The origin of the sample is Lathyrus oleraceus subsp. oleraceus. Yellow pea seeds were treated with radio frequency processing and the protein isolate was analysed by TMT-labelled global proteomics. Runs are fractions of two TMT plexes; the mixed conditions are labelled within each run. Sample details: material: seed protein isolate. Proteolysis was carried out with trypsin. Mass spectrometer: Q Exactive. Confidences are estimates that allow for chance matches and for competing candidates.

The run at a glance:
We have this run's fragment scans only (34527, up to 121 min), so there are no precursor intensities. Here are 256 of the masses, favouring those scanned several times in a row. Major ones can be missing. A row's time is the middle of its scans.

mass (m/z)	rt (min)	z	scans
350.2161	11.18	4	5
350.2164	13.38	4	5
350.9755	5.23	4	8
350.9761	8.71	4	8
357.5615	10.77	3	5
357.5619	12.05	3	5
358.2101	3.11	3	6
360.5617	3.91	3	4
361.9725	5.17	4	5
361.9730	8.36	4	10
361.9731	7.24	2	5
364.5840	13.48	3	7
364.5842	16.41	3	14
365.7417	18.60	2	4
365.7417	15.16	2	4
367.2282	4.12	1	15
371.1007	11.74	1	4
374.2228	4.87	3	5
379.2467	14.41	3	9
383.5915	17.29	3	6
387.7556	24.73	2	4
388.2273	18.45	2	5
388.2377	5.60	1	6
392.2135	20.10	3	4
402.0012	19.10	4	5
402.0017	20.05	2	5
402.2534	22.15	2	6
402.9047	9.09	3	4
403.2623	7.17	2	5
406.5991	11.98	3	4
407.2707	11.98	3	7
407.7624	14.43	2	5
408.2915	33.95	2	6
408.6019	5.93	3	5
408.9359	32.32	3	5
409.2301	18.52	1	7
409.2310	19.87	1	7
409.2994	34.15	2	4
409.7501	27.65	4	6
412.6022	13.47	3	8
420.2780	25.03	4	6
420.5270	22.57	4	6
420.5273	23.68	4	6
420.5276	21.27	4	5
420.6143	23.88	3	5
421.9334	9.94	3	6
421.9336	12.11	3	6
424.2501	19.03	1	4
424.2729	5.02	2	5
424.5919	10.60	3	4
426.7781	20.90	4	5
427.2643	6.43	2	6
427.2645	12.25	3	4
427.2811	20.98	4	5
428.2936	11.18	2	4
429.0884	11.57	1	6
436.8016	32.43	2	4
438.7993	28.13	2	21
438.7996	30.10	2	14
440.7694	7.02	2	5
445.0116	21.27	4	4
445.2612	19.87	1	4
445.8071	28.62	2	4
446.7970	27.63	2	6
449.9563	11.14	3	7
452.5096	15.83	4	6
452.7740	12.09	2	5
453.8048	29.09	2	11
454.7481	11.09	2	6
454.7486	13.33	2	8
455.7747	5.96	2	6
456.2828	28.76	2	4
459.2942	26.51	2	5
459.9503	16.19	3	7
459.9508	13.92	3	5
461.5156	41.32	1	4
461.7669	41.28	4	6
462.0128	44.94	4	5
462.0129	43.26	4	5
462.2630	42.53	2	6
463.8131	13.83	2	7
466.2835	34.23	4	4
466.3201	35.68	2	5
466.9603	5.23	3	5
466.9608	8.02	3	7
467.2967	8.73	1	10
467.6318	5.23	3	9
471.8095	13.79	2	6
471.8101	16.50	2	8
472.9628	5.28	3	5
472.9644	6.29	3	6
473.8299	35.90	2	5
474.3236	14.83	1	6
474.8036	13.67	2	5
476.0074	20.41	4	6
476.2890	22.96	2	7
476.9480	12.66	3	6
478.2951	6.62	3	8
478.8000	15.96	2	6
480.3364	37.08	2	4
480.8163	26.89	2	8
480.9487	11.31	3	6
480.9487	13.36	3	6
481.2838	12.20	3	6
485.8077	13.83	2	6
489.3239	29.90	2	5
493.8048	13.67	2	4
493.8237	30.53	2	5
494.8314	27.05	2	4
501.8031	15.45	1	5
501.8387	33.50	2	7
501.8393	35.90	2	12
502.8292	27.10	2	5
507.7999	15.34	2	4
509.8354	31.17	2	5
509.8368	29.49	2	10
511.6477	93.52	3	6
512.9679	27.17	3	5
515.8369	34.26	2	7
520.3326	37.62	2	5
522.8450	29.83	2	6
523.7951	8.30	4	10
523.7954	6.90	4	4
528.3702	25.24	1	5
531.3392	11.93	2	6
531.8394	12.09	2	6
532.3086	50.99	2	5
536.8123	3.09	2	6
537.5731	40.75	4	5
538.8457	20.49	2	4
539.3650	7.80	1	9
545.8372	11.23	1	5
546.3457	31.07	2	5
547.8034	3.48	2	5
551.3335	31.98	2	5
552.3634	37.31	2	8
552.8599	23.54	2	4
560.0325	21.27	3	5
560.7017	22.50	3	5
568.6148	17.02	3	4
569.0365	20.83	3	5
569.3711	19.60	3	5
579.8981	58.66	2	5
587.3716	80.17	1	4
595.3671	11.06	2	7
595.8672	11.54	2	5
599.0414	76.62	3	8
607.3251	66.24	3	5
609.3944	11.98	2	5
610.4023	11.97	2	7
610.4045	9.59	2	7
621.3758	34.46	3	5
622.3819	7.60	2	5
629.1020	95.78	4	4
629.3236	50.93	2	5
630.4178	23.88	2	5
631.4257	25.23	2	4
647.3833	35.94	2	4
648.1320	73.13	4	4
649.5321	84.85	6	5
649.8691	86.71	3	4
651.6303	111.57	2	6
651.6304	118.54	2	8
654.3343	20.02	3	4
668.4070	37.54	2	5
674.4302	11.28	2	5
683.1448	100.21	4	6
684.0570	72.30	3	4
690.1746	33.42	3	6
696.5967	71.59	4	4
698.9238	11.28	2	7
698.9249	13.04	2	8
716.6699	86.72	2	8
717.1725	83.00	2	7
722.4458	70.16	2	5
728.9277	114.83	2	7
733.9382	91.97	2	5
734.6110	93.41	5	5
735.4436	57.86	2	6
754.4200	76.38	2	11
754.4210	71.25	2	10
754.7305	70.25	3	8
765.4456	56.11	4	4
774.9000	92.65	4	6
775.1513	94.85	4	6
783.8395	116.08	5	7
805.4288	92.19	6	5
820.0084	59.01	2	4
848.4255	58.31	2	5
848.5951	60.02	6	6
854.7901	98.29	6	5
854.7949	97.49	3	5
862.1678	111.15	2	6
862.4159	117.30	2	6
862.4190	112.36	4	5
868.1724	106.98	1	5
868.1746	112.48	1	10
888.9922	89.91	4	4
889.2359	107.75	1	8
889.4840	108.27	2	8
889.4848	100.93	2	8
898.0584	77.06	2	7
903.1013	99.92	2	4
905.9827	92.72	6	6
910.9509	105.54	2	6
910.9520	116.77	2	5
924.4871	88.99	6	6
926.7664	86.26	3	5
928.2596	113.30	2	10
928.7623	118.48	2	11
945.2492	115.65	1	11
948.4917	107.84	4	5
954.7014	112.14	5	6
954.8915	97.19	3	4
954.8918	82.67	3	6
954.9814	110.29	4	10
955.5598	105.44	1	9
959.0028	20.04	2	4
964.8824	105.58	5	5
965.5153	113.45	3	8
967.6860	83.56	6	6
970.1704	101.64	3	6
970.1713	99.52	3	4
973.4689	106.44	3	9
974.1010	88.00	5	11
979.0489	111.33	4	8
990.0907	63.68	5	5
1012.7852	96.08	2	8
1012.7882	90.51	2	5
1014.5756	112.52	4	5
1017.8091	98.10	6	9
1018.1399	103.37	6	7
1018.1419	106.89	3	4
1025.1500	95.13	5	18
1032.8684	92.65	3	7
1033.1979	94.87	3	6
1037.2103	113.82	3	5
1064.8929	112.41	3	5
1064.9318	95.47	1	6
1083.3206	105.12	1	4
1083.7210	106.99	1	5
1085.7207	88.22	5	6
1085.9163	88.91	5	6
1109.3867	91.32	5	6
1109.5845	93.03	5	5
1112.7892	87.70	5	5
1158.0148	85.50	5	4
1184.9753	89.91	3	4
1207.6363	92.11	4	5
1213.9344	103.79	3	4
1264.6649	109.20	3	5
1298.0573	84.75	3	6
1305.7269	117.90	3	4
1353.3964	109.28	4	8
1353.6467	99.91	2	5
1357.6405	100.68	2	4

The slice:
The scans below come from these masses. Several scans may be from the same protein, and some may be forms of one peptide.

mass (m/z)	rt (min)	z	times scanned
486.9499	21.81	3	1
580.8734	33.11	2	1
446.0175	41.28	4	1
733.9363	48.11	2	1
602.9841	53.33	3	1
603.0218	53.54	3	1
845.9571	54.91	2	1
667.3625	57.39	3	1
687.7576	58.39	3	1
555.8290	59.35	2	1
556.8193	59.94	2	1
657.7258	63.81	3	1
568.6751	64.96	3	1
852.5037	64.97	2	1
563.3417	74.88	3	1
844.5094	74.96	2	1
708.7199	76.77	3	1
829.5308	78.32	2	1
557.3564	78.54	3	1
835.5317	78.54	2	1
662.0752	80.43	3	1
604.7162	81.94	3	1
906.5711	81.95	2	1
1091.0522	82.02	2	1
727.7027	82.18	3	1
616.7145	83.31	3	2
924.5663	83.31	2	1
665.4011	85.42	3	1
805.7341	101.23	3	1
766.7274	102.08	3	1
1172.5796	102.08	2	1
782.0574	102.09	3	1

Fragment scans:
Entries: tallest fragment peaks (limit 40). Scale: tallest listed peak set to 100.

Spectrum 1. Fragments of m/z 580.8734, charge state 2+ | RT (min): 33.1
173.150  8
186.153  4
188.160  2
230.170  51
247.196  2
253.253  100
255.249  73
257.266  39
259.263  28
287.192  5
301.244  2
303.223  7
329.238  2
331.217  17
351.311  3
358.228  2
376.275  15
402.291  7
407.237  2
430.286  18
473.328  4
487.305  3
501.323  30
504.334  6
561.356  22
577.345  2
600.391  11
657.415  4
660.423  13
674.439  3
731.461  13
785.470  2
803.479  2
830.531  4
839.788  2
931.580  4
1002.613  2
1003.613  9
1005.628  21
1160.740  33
Interpreted peaks: y1 (376.275), y2 (504.334), y3 (561.356), y4 (660.423), y5 (731.461), y6 (830.531), b1 (331.217), b2 (430.286), b3 (501.323), b4 (600.391), b5 (657.415), b6 (785.470), y2-NH3 (487.305), a1 (303.223), a2 (402.291), a3 (473.328), p (1160.740), intact tag (230.170)
Plausible peptides: {"(tmt)-TVAVGQK(tmt)": "99%"}

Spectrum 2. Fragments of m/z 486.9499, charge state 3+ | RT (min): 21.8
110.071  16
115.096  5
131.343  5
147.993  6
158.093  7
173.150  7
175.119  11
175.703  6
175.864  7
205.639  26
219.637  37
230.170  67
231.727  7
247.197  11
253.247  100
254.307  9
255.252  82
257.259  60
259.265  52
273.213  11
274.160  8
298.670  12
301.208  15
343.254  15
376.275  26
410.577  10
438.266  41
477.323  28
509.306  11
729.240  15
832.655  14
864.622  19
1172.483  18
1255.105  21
Interpreted peaks: y1 (376.275), y2 (477.323), b1 (301.208), b2 (438.266), b2++ (219.637), b3 (509.306), b4++ (298.670), a1 (273.213), immonium H (110.071), intact tag (230.170)
Plausible peptides: {"(tmt)-AHASTEGVTK(tmt)": "99%"}

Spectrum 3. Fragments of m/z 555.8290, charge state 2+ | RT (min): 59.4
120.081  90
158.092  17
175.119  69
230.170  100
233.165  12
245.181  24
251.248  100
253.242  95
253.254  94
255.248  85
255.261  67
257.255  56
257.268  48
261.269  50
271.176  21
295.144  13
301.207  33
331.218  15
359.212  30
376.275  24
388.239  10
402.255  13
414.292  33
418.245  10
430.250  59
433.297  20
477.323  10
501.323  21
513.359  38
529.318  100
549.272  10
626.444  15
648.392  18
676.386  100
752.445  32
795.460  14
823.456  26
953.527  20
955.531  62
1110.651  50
Interpreted peaks: y1 (175.119), y6 (752.445), b1 (359.212), b2 (430.250), b3 (529.318), b4 (676.386), b5 (823.456), y1-NH3 (158.092), y2-NH3 (271.176), y3-NH3 (418.245), a1 (331.218), a2 (402.255), a3 (501.323), a4 (648.392), a5 (795.460), p (1110.651), immonium F (120.081), intact tag (230.170)
Plausible peptides: {"(tmt)-EAVFFLR": "99%"}

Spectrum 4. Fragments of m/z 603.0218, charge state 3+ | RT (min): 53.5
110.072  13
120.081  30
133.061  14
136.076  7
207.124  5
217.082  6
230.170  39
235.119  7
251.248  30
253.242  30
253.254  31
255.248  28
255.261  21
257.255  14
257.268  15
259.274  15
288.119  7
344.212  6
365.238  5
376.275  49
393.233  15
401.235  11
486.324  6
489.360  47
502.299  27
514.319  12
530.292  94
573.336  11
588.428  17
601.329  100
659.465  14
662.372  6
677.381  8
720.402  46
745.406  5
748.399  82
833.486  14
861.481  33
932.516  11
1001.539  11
Interpreted peaks: y1 (376.275), y2 (489.360), y3 (588.428), y4 (659.465), b1 (393.233), b2 (530.292), b3 (601.329), b4 (748.399), b5 (861.481), b6 (932.516), b7-H2O (1001.539), a1 (365.238), a2 (502.299), a3 (573.336), a4 (720.402), a5 (833.486), internal SE (217.082), internal ASE (288.119), immonium H (110.072), immonium F (120.081), immonium Y (136.076), intact tag (230.170)
Plausible peptides: {"(tmt)-YHAFLASEAVIK(tmt)": "99%"}

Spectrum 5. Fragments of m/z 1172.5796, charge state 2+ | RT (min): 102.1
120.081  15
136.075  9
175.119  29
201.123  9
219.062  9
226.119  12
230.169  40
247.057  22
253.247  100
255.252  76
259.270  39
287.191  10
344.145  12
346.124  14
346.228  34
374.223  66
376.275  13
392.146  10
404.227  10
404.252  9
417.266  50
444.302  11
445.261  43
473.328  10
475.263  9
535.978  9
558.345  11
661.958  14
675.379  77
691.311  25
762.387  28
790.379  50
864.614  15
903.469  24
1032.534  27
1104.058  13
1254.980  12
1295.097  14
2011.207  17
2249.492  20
Interpreted peaks: y1 (175.119), y3 (404.227), y4 (475.263), y6 (675.379), y9 (1032.534), b1 (287.191), b2 (374.223), b3 (445.261), b5 (691.311), b6 (790.379), b7 (903.469), a2 (346.228), a3 (417.266), a6 (762.387), internal SI (201.123), internal PC[+45.9877]-CO (219.062), internal PC[+45.9877] (247.057), internal PC[+45.9877]V (346.124), internal FDE (392.146), immonium F (120.081), intact tag (230.169)
Plausible peptides: {"[+229.1629]-GSAPC[+45.9877]VLFFDELDSIATQR": "90%"}

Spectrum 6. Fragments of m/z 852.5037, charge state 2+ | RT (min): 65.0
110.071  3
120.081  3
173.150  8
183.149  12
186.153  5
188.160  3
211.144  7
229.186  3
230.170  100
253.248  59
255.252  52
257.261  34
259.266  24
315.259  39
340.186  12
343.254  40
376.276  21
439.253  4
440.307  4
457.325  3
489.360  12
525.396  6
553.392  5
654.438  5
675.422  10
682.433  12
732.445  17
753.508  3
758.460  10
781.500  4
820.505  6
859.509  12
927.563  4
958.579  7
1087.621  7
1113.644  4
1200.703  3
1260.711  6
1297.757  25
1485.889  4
Interpreted peaks: y1 (376.276), y2 (489.360), y4 (675.422), b1 (343.254), b2 (440.307), b3 (553.392), b4 (682.433), b5 (781.500), y5-CH4SO (758.460), y6-CH4SO (859.509), y7-CH4SO (958.579), y8-CH4SO (1087.621), y9-CH4SO (1200.703), y10-CH4SO (1297.757), a1 (315.259), a3 (525.396), a4 (654.438), a5 (753.508), p-CH4SO++ (820.505), internal PIE (340.186), internal PIEV (439.253), intact tag (230.170)
Plausible peptides: {"(tmt)-LPIEVTM(ox)GELK(tmt)": "99%"}

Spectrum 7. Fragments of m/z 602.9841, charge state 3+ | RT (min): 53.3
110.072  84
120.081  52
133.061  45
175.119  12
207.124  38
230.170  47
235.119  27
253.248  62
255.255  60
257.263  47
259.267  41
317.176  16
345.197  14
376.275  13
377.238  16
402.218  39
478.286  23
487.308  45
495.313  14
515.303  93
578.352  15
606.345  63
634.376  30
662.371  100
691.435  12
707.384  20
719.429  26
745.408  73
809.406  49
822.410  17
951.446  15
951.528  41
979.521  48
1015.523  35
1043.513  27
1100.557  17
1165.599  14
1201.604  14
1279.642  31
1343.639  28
Interpreted peaks: y1 (175.119), y6 (707.384), y7 (822.410), y8 (951.446), y10 (1201.604), b1 (377.238), b2 (478.286), b3 (606.345), b4 (719.429), b7 (1100.557), a3 (578.352), a4 (691.435), immonium H (110.072), immonium F (120.081), intact tag (230.170)
Plausible peptides: {"(tmt)-FTQLHEDLTNGFR": "99%"}

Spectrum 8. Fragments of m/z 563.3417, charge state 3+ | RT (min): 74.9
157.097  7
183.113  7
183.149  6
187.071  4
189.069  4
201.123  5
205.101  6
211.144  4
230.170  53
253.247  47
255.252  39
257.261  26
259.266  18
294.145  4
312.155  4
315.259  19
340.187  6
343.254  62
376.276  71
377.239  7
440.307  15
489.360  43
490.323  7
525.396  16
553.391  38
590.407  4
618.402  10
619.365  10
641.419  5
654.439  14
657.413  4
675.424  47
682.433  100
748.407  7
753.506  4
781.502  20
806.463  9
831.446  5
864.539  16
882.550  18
Compared with scan 6, the neutral mass is about 15.99 Da lighter. Recurring here: that scan's b1, b2, b3, b4, b5, y1, y2 and y4.
Interpreted peaks: y1 (376.276), y2 (489.360), y3 (618.402), y4 (675.424), y5 (806.463), b1 (343.254), b2 (440.307), b3 (553.391), b4 (682.433), b5 (781.502), b6 (882.550), y4-H2O (657.413), b6-H2O (864.539), a1 (315.259), a3 (525.396), a4 (654.439), a5 (753.506), internal VT-H2O (183.113), internal PI-CO (183.149), internal GE (187.071), internal MG (189.069), internal VT (201.123), internal PI (211.144), internal PIE (340.187), intact tag (230.170)
Plausible peptides: {"(tmt)-LPIEVTMGELK(tmt)": "99%"}

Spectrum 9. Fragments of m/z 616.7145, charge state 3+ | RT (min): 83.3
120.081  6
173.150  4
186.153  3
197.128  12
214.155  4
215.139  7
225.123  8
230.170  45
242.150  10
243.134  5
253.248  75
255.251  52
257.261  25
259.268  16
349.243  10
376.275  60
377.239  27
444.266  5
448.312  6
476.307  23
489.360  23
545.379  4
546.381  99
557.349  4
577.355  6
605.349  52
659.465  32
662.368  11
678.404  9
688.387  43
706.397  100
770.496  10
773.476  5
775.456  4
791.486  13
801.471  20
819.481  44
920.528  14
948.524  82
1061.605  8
Interpreted peaks: y1 (376.275), y2 (489.360), y3 (546.381), y4 (659.465), b1 (377.239), b2 (476.307), b3 (605.349), b4 (706.397), b5 (819.481), b6 (948.524), b7 (1061.605), y5-NH3 (770.496), y10-NH3++ (678.404), b4-H2O (688.387), b5-H2O (801.471), a1 (349.243), a2 (448.312), a3 (577.355), a5 (791.486), a6 (920.528), internal TI-H2O (197.128), internal LQ-CO (214.155), internal TI (215.139), internal IE-H2O (225.123), internal LQ (242.150), internal IE (243.134), immonium F (120.081), intact tag (230.170)
Plausible peptides: {"(tmt)-FVETIELQIGLK(tmt)": "99%"}

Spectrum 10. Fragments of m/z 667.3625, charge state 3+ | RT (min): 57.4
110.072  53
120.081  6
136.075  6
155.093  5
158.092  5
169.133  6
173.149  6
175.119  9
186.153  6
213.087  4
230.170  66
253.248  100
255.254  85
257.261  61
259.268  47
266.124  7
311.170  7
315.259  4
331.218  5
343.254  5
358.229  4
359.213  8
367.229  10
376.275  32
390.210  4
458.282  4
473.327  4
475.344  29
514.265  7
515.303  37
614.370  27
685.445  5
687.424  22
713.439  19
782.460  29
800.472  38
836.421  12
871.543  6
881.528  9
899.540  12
Interpreted peaks: y1 (376.275), y2 (475.344), y4 (687.424), y5 (836.421), b1 (343.254), b3 (515.303), b4 (614.370), b5 (713.439), b6 (800.472), b7 (899.540), b6-H2O (782.460), b7-H2O (881.528), a1 (315.259), a5 (685.445), a7 (871.543), internal PD (213.087), internal HQ (266.124), immonium H (110.072), intact tag (230.170)
Plausible peptides: {"[+229.1629]-LGDVVSVHQC[+45.9877]PDVK[+229.1629]": "90%"}

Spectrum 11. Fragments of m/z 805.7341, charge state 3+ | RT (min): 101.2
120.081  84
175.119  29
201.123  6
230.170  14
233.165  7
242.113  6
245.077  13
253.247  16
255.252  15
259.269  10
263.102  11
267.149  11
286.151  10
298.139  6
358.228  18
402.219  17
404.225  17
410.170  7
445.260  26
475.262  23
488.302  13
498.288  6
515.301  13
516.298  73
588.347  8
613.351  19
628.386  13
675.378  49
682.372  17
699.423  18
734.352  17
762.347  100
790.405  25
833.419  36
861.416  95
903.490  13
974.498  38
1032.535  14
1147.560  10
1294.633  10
Interpreted peaks: y1 (175.119), y3 (404.225), y4 (475.262), y5 (588.347), y6 (675.378), y7 (790.405), y8 (903.490), y9 (1032.535), y10 (1147.560), y11 (1294.633), b1 (358.228), b2 (445.260), b3 (516.298), b4 (613.351), b5 (762.347), b6 (861.416), b7 (974.498), y2-NH3 (286.151), b3-H2O (498.288), a3 (488.302), a5 (734.352), a6 (833.419), internal SI (201.123), internal DE (245.077), internal FD (263.102), internal FFD (410.170), immonium F (120.081), intact tag (230.170)
Plausible peptides: {"[+229.1629]-QSAPC[+45.9877]VLFFDELDSIATQR": "90%"}

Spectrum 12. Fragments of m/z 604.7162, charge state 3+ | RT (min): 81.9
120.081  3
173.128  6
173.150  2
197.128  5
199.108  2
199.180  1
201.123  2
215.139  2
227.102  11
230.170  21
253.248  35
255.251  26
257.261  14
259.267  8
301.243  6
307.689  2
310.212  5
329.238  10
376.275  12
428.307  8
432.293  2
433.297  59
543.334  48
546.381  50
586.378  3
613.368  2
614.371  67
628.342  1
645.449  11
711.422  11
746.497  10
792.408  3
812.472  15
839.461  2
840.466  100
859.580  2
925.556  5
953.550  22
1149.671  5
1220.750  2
Interpreted peaks: y1 (376.275), y2 (433.297), y3 (546.381), y4 (645.449), y5 (746.497), y6 (859.580), b1 (329.238), b2 (428.307), b3 (543.334), b4 (614.371), b5 (711.422), b6 (840.466), b7 (953.550), b9-H2O (1149.671), a1 (301.243), a4 (586.378), a6 (812.472), a7 (925.556), internal TV-CO (173.128), internal LT-H2O (197.128), internal PE-CO (199.108), internal TV (201.123), internal LT (215.139), internal PE (227.102), intact tag (230.170)
Plausible peptides: {"(tmt)-VVDAPEILTVIGK(tmt)": "99%"}

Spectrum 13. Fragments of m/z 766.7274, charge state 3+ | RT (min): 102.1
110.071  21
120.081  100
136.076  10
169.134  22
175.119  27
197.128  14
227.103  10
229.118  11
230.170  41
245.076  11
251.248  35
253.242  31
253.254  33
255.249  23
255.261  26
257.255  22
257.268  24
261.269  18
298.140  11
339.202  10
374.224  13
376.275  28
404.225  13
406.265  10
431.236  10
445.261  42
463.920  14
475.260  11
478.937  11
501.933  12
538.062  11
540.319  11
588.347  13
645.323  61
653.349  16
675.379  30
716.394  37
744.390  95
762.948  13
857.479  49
Against scan 5, this peptide measures about 45.98 Da lighter. Shared peaks include that scan's b2, b3, y1, y3, y4 and y6. Shifted by that mass: that scan's b5 to 645.323, b6 to 744.390, b7 to 857.479.
Interpreted peaks: y1 (175.119), y3 (404.225), y4 (475.260), y5 (588.347), y6 (675.379), b2 (374.224), b3 (445.261), b5 (645.323), b6 (744.390), b7 (857.479), a6 (716.394), internal LD (229.118), internal DE (245.076), immonium F (120.081), intact tag (230.170)
Plausible peptides: {"[+229.1629]-GSAPCVLFFDELDSIATQR": "90%"}

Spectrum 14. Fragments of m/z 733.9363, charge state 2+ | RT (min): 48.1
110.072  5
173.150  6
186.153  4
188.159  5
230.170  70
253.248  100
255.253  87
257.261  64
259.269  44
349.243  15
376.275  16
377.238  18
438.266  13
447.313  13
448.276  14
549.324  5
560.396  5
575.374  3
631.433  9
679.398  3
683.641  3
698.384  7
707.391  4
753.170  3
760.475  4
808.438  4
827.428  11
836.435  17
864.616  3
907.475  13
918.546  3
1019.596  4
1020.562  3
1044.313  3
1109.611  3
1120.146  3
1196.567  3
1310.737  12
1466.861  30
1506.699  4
Interpreted peaks: y1 (376.275), y2 (447.313), y3 (560.396), y4 (631.433), y5 (760.475), y7 (918.546), y8 (1019.596), b1 (377.238), b2 (448.276), b3 (549.324), b5 (707.391), b6 (836.435), b7 (907.475), b8 (1020.562), a1 (349.243), a5 (679.398), a6 (808.438), p (1466.861), intact tag (230.170)
Plausible peptides: {"(tmt)-FATGTEAIAK(tmt)": "99%"}

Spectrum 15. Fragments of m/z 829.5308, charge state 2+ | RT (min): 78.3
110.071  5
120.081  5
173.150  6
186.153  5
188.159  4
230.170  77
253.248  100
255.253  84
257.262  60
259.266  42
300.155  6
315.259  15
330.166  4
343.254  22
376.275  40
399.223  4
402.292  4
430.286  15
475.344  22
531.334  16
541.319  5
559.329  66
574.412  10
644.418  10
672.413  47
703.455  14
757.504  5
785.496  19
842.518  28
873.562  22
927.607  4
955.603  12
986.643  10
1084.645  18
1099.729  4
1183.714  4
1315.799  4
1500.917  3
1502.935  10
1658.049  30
Interpreted peaks: y1 (376.275), y2 (475.344), y3 (574.412), y4 (703.455), y6 (873.562), y7 (986.643), y8 (1099.729), y10 (1315.799), b1 (343.254), b2 (430.286), b3 (559.329), b4 (672.413), b5 (785.496), b6 (842.518), b7 (955.603), b8 (1084.645), b9 (1183.714), b3-H2O (541.319), a1 (315.259), a2 (402.292), a3 (531.334), a4 (644.418), a5 (757.504), a7 (927.607), p (1658.049), internal GIE (300.155), internal SEL (330.166), internal GIEV (399.223), intact tag (230.170)
Plausible peptides: {"(tmt)-LSELIGIEVVK(tmt)": "99%"}

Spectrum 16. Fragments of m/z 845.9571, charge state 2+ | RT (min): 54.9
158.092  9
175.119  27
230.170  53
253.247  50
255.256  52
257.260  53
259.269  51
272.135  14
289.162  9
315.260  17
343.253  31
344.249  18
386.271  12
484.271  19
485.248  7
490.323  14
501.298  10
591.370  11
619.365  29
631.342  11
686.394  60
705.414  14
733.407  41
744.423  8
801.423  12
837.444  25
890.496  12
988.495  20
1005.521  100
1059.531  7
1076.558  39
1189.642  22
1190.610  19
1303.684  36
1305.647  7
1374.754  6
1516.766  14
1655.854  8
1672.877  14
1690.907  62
Interpreted peaks: y1 (175.119), y2 (289.162), y6 (686.394), y7 (801.423), y10 (1190.610), y11 (1305.647), b1 (386.271), b2 (501.298), b5 (890.496), b6 (1005.521), b7 (1076.558), b8 (1189.642), b9 (1303.684), y1-NH3 (158.092), y2-NH3 (272.135), y4-NH3 (485.248), b2-NH3 (484.271), b3-NH3 (631.342), b4-NH3 (744.423), b6-NH3 (988.495), b7-NH3 (1059.531), p-NH3++ (837.444), p (1690.907), intact tag (230.170)
Plausible peptides: {"(tmt)-RDFLEDALNVNR": "75%", "anything else": "25%"}

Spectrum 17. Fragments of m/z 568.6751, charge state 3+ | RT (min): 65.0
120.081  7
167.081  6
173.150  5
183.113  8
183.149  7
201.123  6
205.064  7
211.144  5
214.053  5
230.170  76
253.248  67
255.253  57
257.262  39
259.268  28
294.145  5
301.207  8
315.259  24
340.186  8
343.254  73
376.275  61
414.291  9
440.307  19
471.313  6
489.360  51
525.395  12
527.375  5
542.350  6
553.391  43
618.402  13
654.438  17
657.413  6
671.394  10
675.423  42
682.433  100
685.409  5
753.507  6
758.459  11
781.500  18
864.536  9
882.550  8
The same neutral mass as scan 6, at another charge and at about the same time. Shared peaks include scan 6's b1, b2, b3, b4, b5, y1, y2 and y4.
Interpreted peaks: y1 (376.275), y2 (489.360), y3 (618.402), y4 (675.423), b1 (343.254), b2 (440.307), b3 (553.391), b4 (682.433), b5 (781.500), b6 (882.550), y4-H2O (657.413), y5-CH4SO (758.459), b6-H2O (864.536), a1 (315.259), a3 (525.395), a4 (654.438), a5 (753.507), internal VT-H2O (183.113), internal PI-CO (183.149), internal VT (201.123), internal M(ox)G (205.064), internal PI (211.144), internal PIE (340.186), intact tag (230.170)
Plausible peptides: {"(tmt)-LPIEVTM(ox)GELK(tmt)": "99%"}

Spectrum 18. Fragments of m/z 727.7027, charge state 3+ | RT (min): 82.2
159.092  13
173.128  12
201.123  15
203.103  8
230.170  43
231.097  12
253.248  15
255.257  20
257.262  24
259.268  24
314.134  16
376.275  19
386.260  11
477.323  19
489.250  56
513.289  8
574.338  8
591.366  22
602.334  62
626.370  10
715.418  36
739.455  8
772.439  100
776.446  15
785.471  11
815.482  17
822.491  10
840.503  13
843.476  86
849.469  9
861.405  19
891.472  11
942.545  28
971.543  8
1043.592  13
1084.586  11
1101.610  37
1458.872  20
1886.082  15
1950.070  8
Interpreted peaks: y8 (861.405), b3 (513.289), b4 (626.370), b5 (739.455), b6 (840.503), b6-H2O (822.491), immonium W (159.092), intact tag (230.170)
Plausible peptides: {"(tmt)-GPELLTM(ox)WFGESEANVR": "75%", "anything else": "25%"}
Looks chimeric with: (tmt)-GSDILGAVTETVSDIGSSM(ox)IK(tmt)PIDNANTK(tmt) (5+), giving y1 (376.275), y2 (477.323), b3 (489.250), y3 (591.366), b4 (602.334), b5 (715.418), b6 (772.439), y5 (776.446), b7 (843.476), y6 (891.472), b8 (942.545), b9 (1043.592), y8 (1101.610), y9 (1458.872), y14 (1950.070)

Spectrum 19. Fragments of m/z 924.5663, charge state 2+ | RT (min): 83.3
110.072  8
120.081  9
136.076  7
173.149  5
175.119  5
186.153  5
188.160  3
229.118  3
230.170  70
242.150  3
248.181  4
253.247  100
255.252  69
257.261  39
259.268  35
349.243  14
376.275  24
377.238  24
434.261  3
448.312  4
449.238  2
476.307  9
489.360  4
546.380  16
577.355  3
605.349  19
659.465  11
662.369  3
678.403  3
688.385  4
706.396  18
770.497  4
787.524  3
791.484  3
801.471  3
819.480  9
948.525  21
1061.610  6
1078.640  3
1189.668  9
Same neutral mass as scan 9, in a different charge state and at about the same time. Shared peaks include scan 9's b4, b5, b6, b7, y1, y2, y3 and y4.
Interpreted peaks: y1 (376.275), y2 (489.360), y3 (546.380), y4 (659.465), y5 (787.524), b1 (377.238), b2 (476.307), b3 (605.349), b4 (706.396), b5 (819.480), b6 (948.525), b7 (1061.610), b8 (1189.668), y5-NH3 (770.497), y10-NH3++ (678.403), b4-H2O (688.385), b5-H2O (801.471), a1 (349.243), a2 (448.312), a3 (577.355), a5 (791.484), immonium F (120.081), intact tag (230.170)
Plausible peptides: {"(tmt)-FVETIELQIGLK(tmt)": "99%"}

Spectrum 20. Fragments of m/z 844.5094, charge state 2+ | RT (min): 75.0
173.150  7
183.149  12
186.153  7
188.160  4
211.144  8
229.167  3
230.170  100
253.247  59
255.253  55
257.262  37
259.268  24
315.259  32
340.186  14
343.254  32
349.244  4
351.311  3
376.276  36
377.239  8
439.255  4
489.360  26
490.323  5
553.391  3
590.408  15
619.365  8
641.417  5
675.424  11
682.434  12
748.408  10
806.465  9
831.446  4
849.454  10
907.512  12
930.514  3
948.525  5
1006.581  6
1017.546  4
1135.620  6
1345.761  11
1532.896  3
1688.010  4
The same neutral mass as scan 8, at another charge and at about the same time. The peaks in common include scan 8's b1, b3, b4, y1, y2, y4 and y5.
Interpreted peaks: y1 (376.276), y2 (489.360), y4 (675.424), y5 (806.465), y6 (907.512), y7 (1006.581), y8 (1135.620), y10 (1345.761), b1 (343.254), b3 (553.391), b4 (682.434), a1 (315.259), p (1688.010), internal PIE (340.186), internal PIEV (439.255), intact tag (230.170)
Plausible peptides: {"(tmt)-LPIEVTMGELK(tmt)": "99%"}

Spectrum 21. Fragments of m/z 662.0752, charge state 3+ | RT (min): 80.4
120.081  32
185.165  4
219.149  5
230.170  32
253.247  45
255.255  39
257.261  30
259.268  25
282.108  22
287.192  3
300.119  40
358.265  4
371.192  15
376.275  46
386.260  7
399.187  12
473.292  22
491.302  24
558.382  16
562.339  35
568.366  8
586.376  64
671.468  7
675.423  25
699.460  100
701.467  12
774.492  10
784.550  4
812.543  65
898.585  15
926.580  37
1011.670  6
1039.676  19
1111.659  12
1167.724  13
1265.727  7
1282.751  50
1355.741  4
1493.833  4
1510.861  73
Interpreted peaks: y1 (376.275), y2 (491.302), y3 (562.339), y4 (675.423), y5 (774.492), b1 (287.192), b2 (386.260), b3 (473.292), b4 (586.376), b5 (699.460), b6 (812.543), b9 (1111.659), b4-H2O (568.366), a2 (358.265), a4 (558.382), a5 (671.468), a6 (784.550), internal PSD-H2O (282.108), internal PSD (300.119), internal PSDV (399.187), intact tag (230.170)
Plausible peptides: {"(tmt)-GVSLLLPSDVVIADK(tmt)": "99%"}

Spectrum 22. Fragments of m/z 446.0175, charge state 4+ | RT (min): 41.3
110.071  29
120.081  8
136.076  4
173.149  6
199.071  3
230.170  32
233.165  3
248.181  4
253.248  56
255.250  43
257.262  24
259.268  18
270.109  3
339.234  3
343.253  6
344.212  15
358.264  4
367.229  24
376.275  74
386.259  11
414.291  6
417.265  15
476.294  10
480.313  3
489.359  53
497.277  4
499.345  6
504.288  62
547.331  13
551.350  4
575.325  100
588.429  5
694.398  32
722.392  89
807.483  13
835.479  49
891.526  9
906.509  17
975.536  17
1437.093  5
Interpreted peaks: y1 (376.275), y2 (489.359), y3 (588.429), b1 (367.229), b2 (504.288), b3 (575.325), b4 (722.392), b5 (835.479), b6 (906.509), b7++ (497.277), y1-H2O (358.264), b7-H2O (975.536), a1 (339.234), a2 (476.294), a3 (547.331), a4 (694.398), a5 (807.483), immonium H (110.071), immonium F (120.081), intact tag (230.170)
Plausible peptides: {"(tmt)-HHAFLASEAVIK(tmt)": "99%"}

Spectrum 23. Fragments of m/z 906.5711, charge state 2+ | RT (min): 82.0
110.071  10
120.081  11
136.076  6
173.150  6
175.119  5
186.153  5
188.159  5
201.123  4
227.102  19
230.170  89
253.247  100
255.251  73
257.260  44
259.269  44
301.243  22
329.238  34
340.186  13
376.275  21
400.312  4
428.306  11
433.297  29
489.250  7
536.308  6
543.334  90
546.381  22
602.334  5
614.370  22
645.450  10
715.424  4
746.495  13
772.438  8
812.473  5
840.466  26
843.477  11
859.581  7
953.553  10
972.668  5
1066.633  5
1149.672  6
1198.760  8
The same neutral mass as scan 12, in a different charge state and at about the same time. The peaks in common include that scan's b6, b7, y1, y2, y3, y4, y5 and y6.
Interpreted peaks: y1 (376.275), y2 (433.297), y3 (546.381), y4 (645.450), y5 (746.495), y6 (859.581), y7 (972.668), y9 (1198.760), b1 (329.238), b2 (428.306), b3 (543.334), b4 (614.370), b6 (840.466), b7 (953.553), b8 (1066.633), b9-H2O (1149.672), a1 (301.243), a2 (400.312), a6 (812.473), internal TV (201.123), internal PE (227.102), internal PEI (340.186), intact tag (230.170)
Plausible peptides: {"(tmt)-VVDAPEILTVIGK(tmt)": "99%"}

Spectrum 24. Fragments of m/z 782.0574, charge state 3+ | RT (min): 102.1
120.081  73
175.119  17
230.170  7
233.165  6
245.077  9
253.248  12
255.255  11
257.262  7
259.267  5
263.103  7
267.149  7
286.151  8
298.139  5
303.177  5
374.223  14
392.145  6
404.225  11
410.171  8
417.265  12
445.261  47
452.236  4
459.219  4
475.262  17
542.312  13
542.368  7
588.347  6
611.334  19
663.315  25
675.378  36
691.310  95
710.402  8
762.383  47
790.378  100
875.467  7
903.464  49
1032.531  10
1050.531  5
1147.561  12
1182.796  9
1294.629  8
Same neutral mass as scan 5, at another charge and at about the same time. Recurring here: that scan's b5, b6, b7, y1, y3, y4, y6 and y9.
Interpreted peaks: y1 (175.119), y2 (303.177), y3 (404.225), y4 (475.262), y5 (588.347), y6 (675.378), y9 (1032.531), y10 (1147.561), y11 (1294.629), b2 (374.223), b3 (445.261), b4 (542.312), b5 (691.310), b6 (790.378), b7 (903.464), b8 (1050.531), y2-NH3 (286.151), a3 (417.265), a5 (663.315), a6 (762.383), a7 (875.467), internal DE (245.077), internal FD (263.103), internal FDE (392.145), internal FFD (410.171), immonium F (120.081), intact tag (230.170)
Plausible peptides: {"[+229.1629]-GSAPC[+45.9877]VLFFDELDSIATQR": "90%"}

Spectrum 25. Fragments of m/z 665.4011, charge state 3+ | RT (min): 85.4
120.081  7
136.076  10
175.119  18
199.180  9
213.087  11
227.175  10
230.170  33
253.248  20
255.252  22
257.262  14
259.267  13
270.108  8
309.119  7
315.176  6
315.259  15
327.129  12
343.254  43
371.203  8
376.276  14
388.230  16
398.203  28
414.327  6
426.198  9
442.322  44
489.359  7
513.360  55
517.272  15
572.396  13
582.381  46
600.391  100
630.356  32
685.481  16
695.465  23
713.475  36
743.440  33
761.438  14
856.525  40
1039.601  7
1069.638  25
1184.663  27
Interpreted peaks: y1 (175.119), y3 (388.230), y4 (517.272), y5 (630.356), y6 (743.440), y7 (856.525), y10 (1069.638), y11 (1184.663), b1 (343.254), b2 (442.322), b3 (513.360), b4 (600.391), b5 (713.475), b9 (1039.601), y3-NH3 (371.203), b4-H2O (582.381), b5-H2O (695.465), a1 (315.259), a2 (414.327), a4 (572.396), a5 (685.481), internal LL-CO (199.180), internal PN(deam) (213.087), internal LL (227.175), internal PN(deam)G (270.108), internal PN(deam)GG (327.129), internal PN(deam)GGV (426.198), intact tag (230.170)
Plausible peptides: {"(tmt)-LVASLPN(deam)GGVLLLENVR": "99%"}

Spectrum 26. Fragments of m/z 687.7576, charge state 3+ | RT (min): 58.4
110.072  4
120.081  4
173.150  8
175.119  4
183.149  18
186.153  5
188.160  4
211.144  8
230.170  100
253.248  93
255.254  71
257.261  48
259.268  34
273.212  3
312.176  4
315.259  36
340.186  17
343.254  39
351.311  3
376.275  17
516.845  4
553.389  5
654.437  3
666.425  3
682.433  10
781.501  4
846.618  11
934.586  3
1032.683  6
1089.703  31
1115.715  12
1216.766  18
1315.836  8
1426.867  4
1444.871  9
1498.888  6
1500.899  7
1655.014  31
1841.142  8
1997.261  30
Relative to scan 17, the neutral mass is about 357.25 Da heavier. Shared peaks include that scan's b1, b3, b4, b5 and y1. Moved by the same mass: scan 17's y2 to 846.618 (y3 here), y4 to 1032.683 (y5 here).
Interpreted peaks: y1 (376.275), y3 (846.618), y5 (1032.683), y5++ (516.845), b1 (343.254), b3 (553.389), b4 (682.433), b5 (781.501), y6-CH4SO (1115.715), y7-CH4SO (1216.766), y8-CH4SO (1315.836), y9-CH4SO (1444.871), y11-CH4SO (1655.014), a1 (315.259), a4 (654.437), p-CH4SO+++ (666.425), intact tag (230.170)
Plausible peptides: {"(tmt)-LPIEVTM(ox)GELK(tmt)K(tmt)": "99%"}

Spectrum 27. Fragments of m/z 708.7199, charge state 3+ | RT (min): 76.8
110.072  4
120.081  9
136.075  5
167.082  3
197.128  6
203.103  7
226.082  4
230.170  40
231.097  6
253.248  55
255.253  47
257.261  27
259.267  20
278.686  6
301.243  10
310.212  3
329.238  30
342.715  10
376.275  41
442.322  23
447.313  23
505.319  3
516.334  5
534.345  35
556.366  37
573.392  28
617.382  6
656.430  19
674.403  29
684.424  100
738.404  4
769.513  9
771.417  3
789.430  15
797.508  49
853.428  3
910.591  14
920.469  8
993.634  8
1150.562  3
Interpreted peaks: y1 (376.275), y2 (447.313), y3 (534.345), y5 (738.404), y6 (853.428), b1 (329.238), b2 (442.322), b3 (556.366), b4 (684.424), b5 (797.508), b6 (910.591), y3-H2O (516.334), y4-CH4SO (617.382), y5-CH4SO (674.403), y6-CH4SO (789.430), y7-CH4SO (920.469), y9-CH4SO (1150.562), b7-H2O (993.634), a1 (301.243), a4 (656.430), a5 (769.513), internal TE-CO (203.103), internal TE (231.097), intact tag (230.170)
Plausible peptides: {"(tmt)-VLNQLLTEMDGM(ox)SAK(tmt)": "98%"}

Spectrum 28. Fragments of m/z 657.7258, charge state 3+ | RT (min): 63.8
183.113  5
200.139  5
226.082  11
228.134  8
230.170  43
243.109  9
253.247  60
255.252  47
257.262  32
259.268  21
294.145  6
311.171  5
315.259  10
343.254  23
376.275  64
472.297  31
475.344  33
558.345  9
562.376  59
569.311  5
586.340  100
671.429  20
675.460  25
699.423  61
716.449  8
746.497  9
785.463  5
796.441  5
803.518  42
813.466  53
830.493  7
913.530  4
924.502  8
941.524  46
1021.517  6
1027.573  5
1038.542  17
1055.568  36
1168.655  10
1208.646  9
Interpreted peaks: y1 (376.275), y2 (475.344), y3 (562.376), y4 (675.460), y5 (746.497), y6 (803.518), b1 (343.254), b2 (472.297), b3 (586.340), b4 (699.423), b5 (813.466), b6 (941.524), b7 (1055.568), b8 (1168.655), b3-NH3 (569.311), b5-NH3 (796.441), b6-NH3 (924.502), b7-NH3 (1038.542), b9-NH3 (1208.646), a1 (315.259), a3 (558.345), a4 (671.429), a6 (913.530), a7 (1027.573), internal NL-CO (200.139), internal NL (228.134), internal NQ (243.109), intact tag (230.170)
Plausible peptides: {"(tmt)-IENLNQNIGALSVK(tmt)": "99%"}

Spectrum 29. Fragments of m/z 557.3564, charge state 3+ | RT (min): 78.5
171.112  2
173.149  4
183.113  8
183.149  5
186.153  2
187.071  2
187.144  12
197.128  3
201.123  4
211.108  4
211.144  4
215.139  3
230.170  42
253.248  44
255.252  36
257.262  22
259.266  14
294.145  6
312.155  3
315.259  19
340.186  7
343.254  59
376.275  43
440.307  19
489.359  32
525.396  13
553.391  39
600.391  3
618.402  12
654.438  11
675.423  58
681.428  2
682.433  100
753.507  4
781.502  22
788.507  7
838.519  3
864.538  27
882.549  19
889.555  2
Interpreted peaks: y1 (376.275), y2 (489.359), y3 (618.402), y4 (675.423), y5 (788.507), y6 (889.555), b1 (343.254), b2 (440.307), b3 (553.391), b4 (682.433), b5 (781.502), b6 (882.549), y3-H2O (600.391), b6-H2O (864.538), a1 (315.259), a3 (525.396), a4 (654.438), a5 (753.507), internal IG (171.112), internal VT-H2O (183.113), internal PI-CO (183.149), internal GE (187.071), internal TI-CO (187.144), internal TI-H2O (197.128), internal VT (201.123), internal PI (211.144), internal TI (215.139), internal PIE (340.186), intact tag (230.170)
Plausible peptides: {"(tmt)-LPIEVTIGELK(tmt)": "99%"}

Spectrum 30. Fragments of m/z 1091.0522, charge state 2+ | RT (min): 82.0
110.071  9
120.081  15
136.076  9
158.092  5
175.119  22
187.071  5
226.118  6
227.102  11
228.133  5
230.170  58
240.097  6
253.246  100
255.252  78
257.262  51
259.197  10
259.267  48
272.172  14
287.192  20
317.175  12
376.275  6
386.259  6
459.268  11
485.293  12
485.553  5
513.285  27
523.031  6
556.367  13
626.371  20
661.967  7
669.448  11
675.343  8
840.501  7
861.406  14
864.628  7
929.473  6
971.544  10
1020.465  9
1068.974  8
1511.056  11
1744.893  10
Interpreted peaks: y1 (175.119), y4 (459.268), y6 (675.343), y8 (861.406), b1 (287.192), b3 (513.285), b4 (626.371), b6 (840.501), y1-NH3 (158.092), a1 (259.197), a3 (485.293), immonium F (120.081), intact tag (230.170)
Plausible peptides: {"(tmt)-GPELLTM(ox)WFGESEANVR": "90%"}

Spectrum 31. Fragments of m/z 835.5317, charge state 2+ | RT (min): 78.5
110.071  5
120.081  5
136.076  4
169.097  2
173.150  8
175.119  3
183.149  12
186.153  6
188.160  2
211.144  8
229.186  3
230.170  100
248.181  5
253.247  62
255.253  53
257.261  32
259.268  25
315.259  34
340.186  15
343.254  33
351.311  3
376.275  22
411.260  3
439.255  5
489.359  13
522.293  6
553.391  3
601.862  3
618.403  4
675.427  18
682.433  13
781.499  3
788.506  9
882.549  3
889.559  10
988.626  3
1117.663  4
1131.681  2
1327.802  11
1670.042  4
The same neutral mass as scan 29, at another charge and at about the same time. Shared peaks include scan 29's b5, b6, y1, y2, y3, y4, y5 and y6.
Interpreted peaks: y1 (376.275), y2 (489.359), y3 (618.403), y4 (675.427), y5 (788.506), y6 (889.559), y7 (988.626), y8 (1117.663), y10 (1327.802), b1 (343.254), b3 (553.391), b4 (682.433), b5 (781.499), b6 (882.549), a1 (315.259), p (1670.042), internal PIE (340.186), internal PIEV (439.255), intact tag (230.170)
Plausible peptides: {"(tmt)-LPIEVTIGELK(tmt)": "99%"}

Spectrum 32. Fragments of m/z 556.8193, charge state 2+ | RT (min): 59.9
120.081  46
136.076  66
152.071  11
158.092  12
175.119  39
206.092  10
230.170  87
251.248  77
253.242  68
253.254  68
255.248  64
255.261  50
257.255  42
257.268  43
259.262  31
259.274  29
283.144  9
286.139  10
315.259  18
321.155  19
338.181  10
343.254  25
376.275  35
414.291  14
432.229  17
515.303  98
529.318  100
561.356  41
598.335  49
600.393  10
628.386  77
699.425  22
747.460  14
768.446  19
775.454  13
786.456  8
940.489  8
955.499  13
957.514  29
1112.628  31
Interpreted peaks: y1 (175.119), y2 (338.181), y4 (598.335), b1 (343.254), b3 (515.303), b4 (628.386), b5 (775.454), y1-NH3 (158.092), y2-NH3 (321.155), a1 (315.259), a4 (600.393), a5 (747.460), p (1112.628), internal GDL (286.139), immonium F (120.081), immonium Y (136.076), intact tag (230.170)
Plausible peptides: {"(tmt)-LGDLFYR": "98%"}

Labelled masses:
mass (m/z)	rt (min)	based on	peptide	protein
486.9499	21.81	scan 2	(tmt)-AHASTEGVTK(tmt)	Phosphoglycerate kinase (A0A9D5B9J8)
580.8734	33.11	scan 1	(tmt)-TVAVGQK(tmt)	26S proteasome regulatory subunit RPN7 (A0A9D4XE58)
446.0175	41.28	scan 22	(tmt)-HHAFLASEAVIK(tmt)	Ribosomal protein (A0A9D5AKQ6)
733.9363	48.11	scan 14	(tmt)-FATGTEAIAK(tmt)	Phosphoglycerate kinase (A0A9D5B9J8)
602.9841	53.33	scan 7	(tmt)-FTQLHEDLTNGFR	V-type proton ATPase catalytic subunit A (A0A9D4VYX9)
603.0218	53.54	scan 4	(tmt)-YHAFLASEAVIK(tmt)	a variant or close relative of Ribosomal protein (A0A9D5AKQ6)
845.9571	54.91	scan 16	(tmt)-RDFLEDALNVNR (uncertain)	-
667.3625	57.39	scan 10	[+229.1629]-LGDVVSVHQC[+45.9877]PDVK[+229.1629]	Cell division control protein 48 E (A0A9D5A326)
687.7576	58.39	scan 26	(tmt)-LPIEVTM(ox)GELK(tmt)K(tmt)	a variant or close relative of NADP-dependent oxidoreductase domain-containing protein (A0A9D5B148)
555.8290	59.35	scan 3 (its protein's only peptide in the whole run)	(tmt)-EAVFFLR	dihydrolipoyllysine-residue succinyltransferase (A0A9D4Y522) (rests on one peptide)
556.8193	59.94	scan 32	(tmt)-LGDLFYR	V-type proton ATPase catalytic subunit A (A0A9D4VYX9)
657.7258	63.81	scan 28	(tmt)-IENLNQNIGALSVK(tmt)	NADP-dependent oxidoreductase domain-containing protein (A0A9D5B148)
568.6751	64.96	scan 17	(tmt)-LPIEVTM(ox)GELK(tmt)	a variant or close relative of NADP-dependent oxidoreductase domain-containing protein (A0A9D5B148)
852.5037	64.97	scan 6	(tmt)-LPIEVTM(ox)GELK(tmt)	a variant or close relative of NADP-dependent oxidoreductase domain-containing protein (A0A9D5B148)
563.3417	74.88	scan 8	(tmt)-LPIEVTMGELK(tmt)	a variant or close relative of NADP-dependent oxidoreductase domain-containing protein (A0A9D5B148)
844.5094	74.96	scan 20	(tmt)-LPIEVTMGELK(tmt)	a variant or close relative of NADP-dependent oxidoreductase domain-containing protein (A0A9D5B148)
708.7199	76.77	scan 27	(tmt)-VLNQLLTEMDGM(ox)SAK(tmt)	Cell division control protein 48 E (A0A9D5A326)
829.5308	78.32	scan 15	(tmt)-LSELIGIEVVK(tmt)	Phosphoglycerate kinase (A0A9D5B9J8)
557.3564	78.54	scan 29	(tmt)-LPIEVTIGELK(tmt)	NADP-dependent oxidoreductase domain-containing protein (A0A9D5B148)
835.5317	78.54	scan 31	(tmt)-LPIEVTIGELK(tmt)	NADP-dependent oxidoreductase domain-containing protein (A0A9D5B148)
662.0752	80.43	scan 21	(tmt)-GVSLLLPSDVVIADK(tmt)	Phosphoglycerate kinase (A0A9D5B9J8)
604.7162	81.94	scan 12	(tmt)-VVDAPEILTVIGK(tmt)	26S proteasome regulatory subunit RPN7 (A0A9D4XE58)
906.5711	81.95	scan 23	(tmt)-VVDAPEILTVIGK(tmt)	26S proteasome regulatory subunit RPN7 (A0A9D4XE58)
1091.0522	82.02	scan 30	(tmt)-GPELLTM(ox)WFGESEANVR	Cell division control protein 48 E (A0A9D5A326)
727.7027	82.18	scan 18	(tmt)-GPELLTM(ox)WFGESEANVR (uncertain)	Cell division control protein 48 E (A0A9D5A326), if the peptide is right
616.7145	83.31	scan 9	(tmt)-FVETIELQIGLK(tmt)	Ribosomal protein (A0A9D5AKQ6)
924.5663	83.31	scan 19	(tmt)-FVETIELQIGLK(tmt)	Ribosomal protein (A0A9D5AKQ6)
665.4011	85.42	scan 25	(tmt)-LVASLPN(deam)GGVLLLENVR	Phosphoglycerate kinase (A0A9D5B9J8)
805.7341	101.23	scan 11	[+229.1629]-QSAPC[+45.9877]VLFFDELDSIATQR	a variant or close relative of Cell division control protein 48 E (A0A9D5A326)
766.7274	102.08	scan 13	[+229.1629]-GSAPCVLFFDELDSIATQR	Cell division control protein 48 E (A0A9D5A326)
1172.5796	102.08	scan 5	[+229.1629]-GSAPC[+45.9877]VLFFDELDSIATQR	Cell division control protein 48 E (A0A9D5A326)
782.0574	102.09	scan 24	[+229.1629]-GSAPC[+45.9877]VLFFDELDSIATQR	Cell division control protein 48 E (A0A9D5A326)

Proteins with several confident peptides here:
- Scans 1, 12 and 23: 2 peptides of 26S proteasome regulatory subunit RPN7 (KIW84_041995, A0A9D4XE58). These scans cover residues 130-136 and 239-251 of its 388 residues.
- Scans 2, 14, 15, 21 and 25: 5 peptides of Phosphoglycerate kinase (KIW84_010283, A0A9D5B9J8). These scans cover residues 158-168, 180-196, 230-239, 336-350 and 406-415 of its 480 residues.
- Scans 4, 9, 19 and 22: 3 peptides of Ribosomal protein (KIW84_057210, A0A9D5AKQ6) or of its close relatives.
- Scans 5, 10, 11, 13, 24, 27 and 30: 5 peptides of Cell division control protein 48 E (KIW84_061976, A0A9D5A326) or of its close relatives. Scan 18 may belong here too.
- Scans 6, 8, 17, 20, 26, 28, 29 and 31: 4 peptides of NADP-dependent oxidoreductase domain-containing protein (KIW84_035721, A0A9D5B148) or of its close relatives.
- Scans 7 and 32: 2 peptides of V-type proton ATPase catalytic subunit A (KIW84_076861, A0A9D4VYX9). These scans cover residues 578-584 and 604-616 of its 623 residues.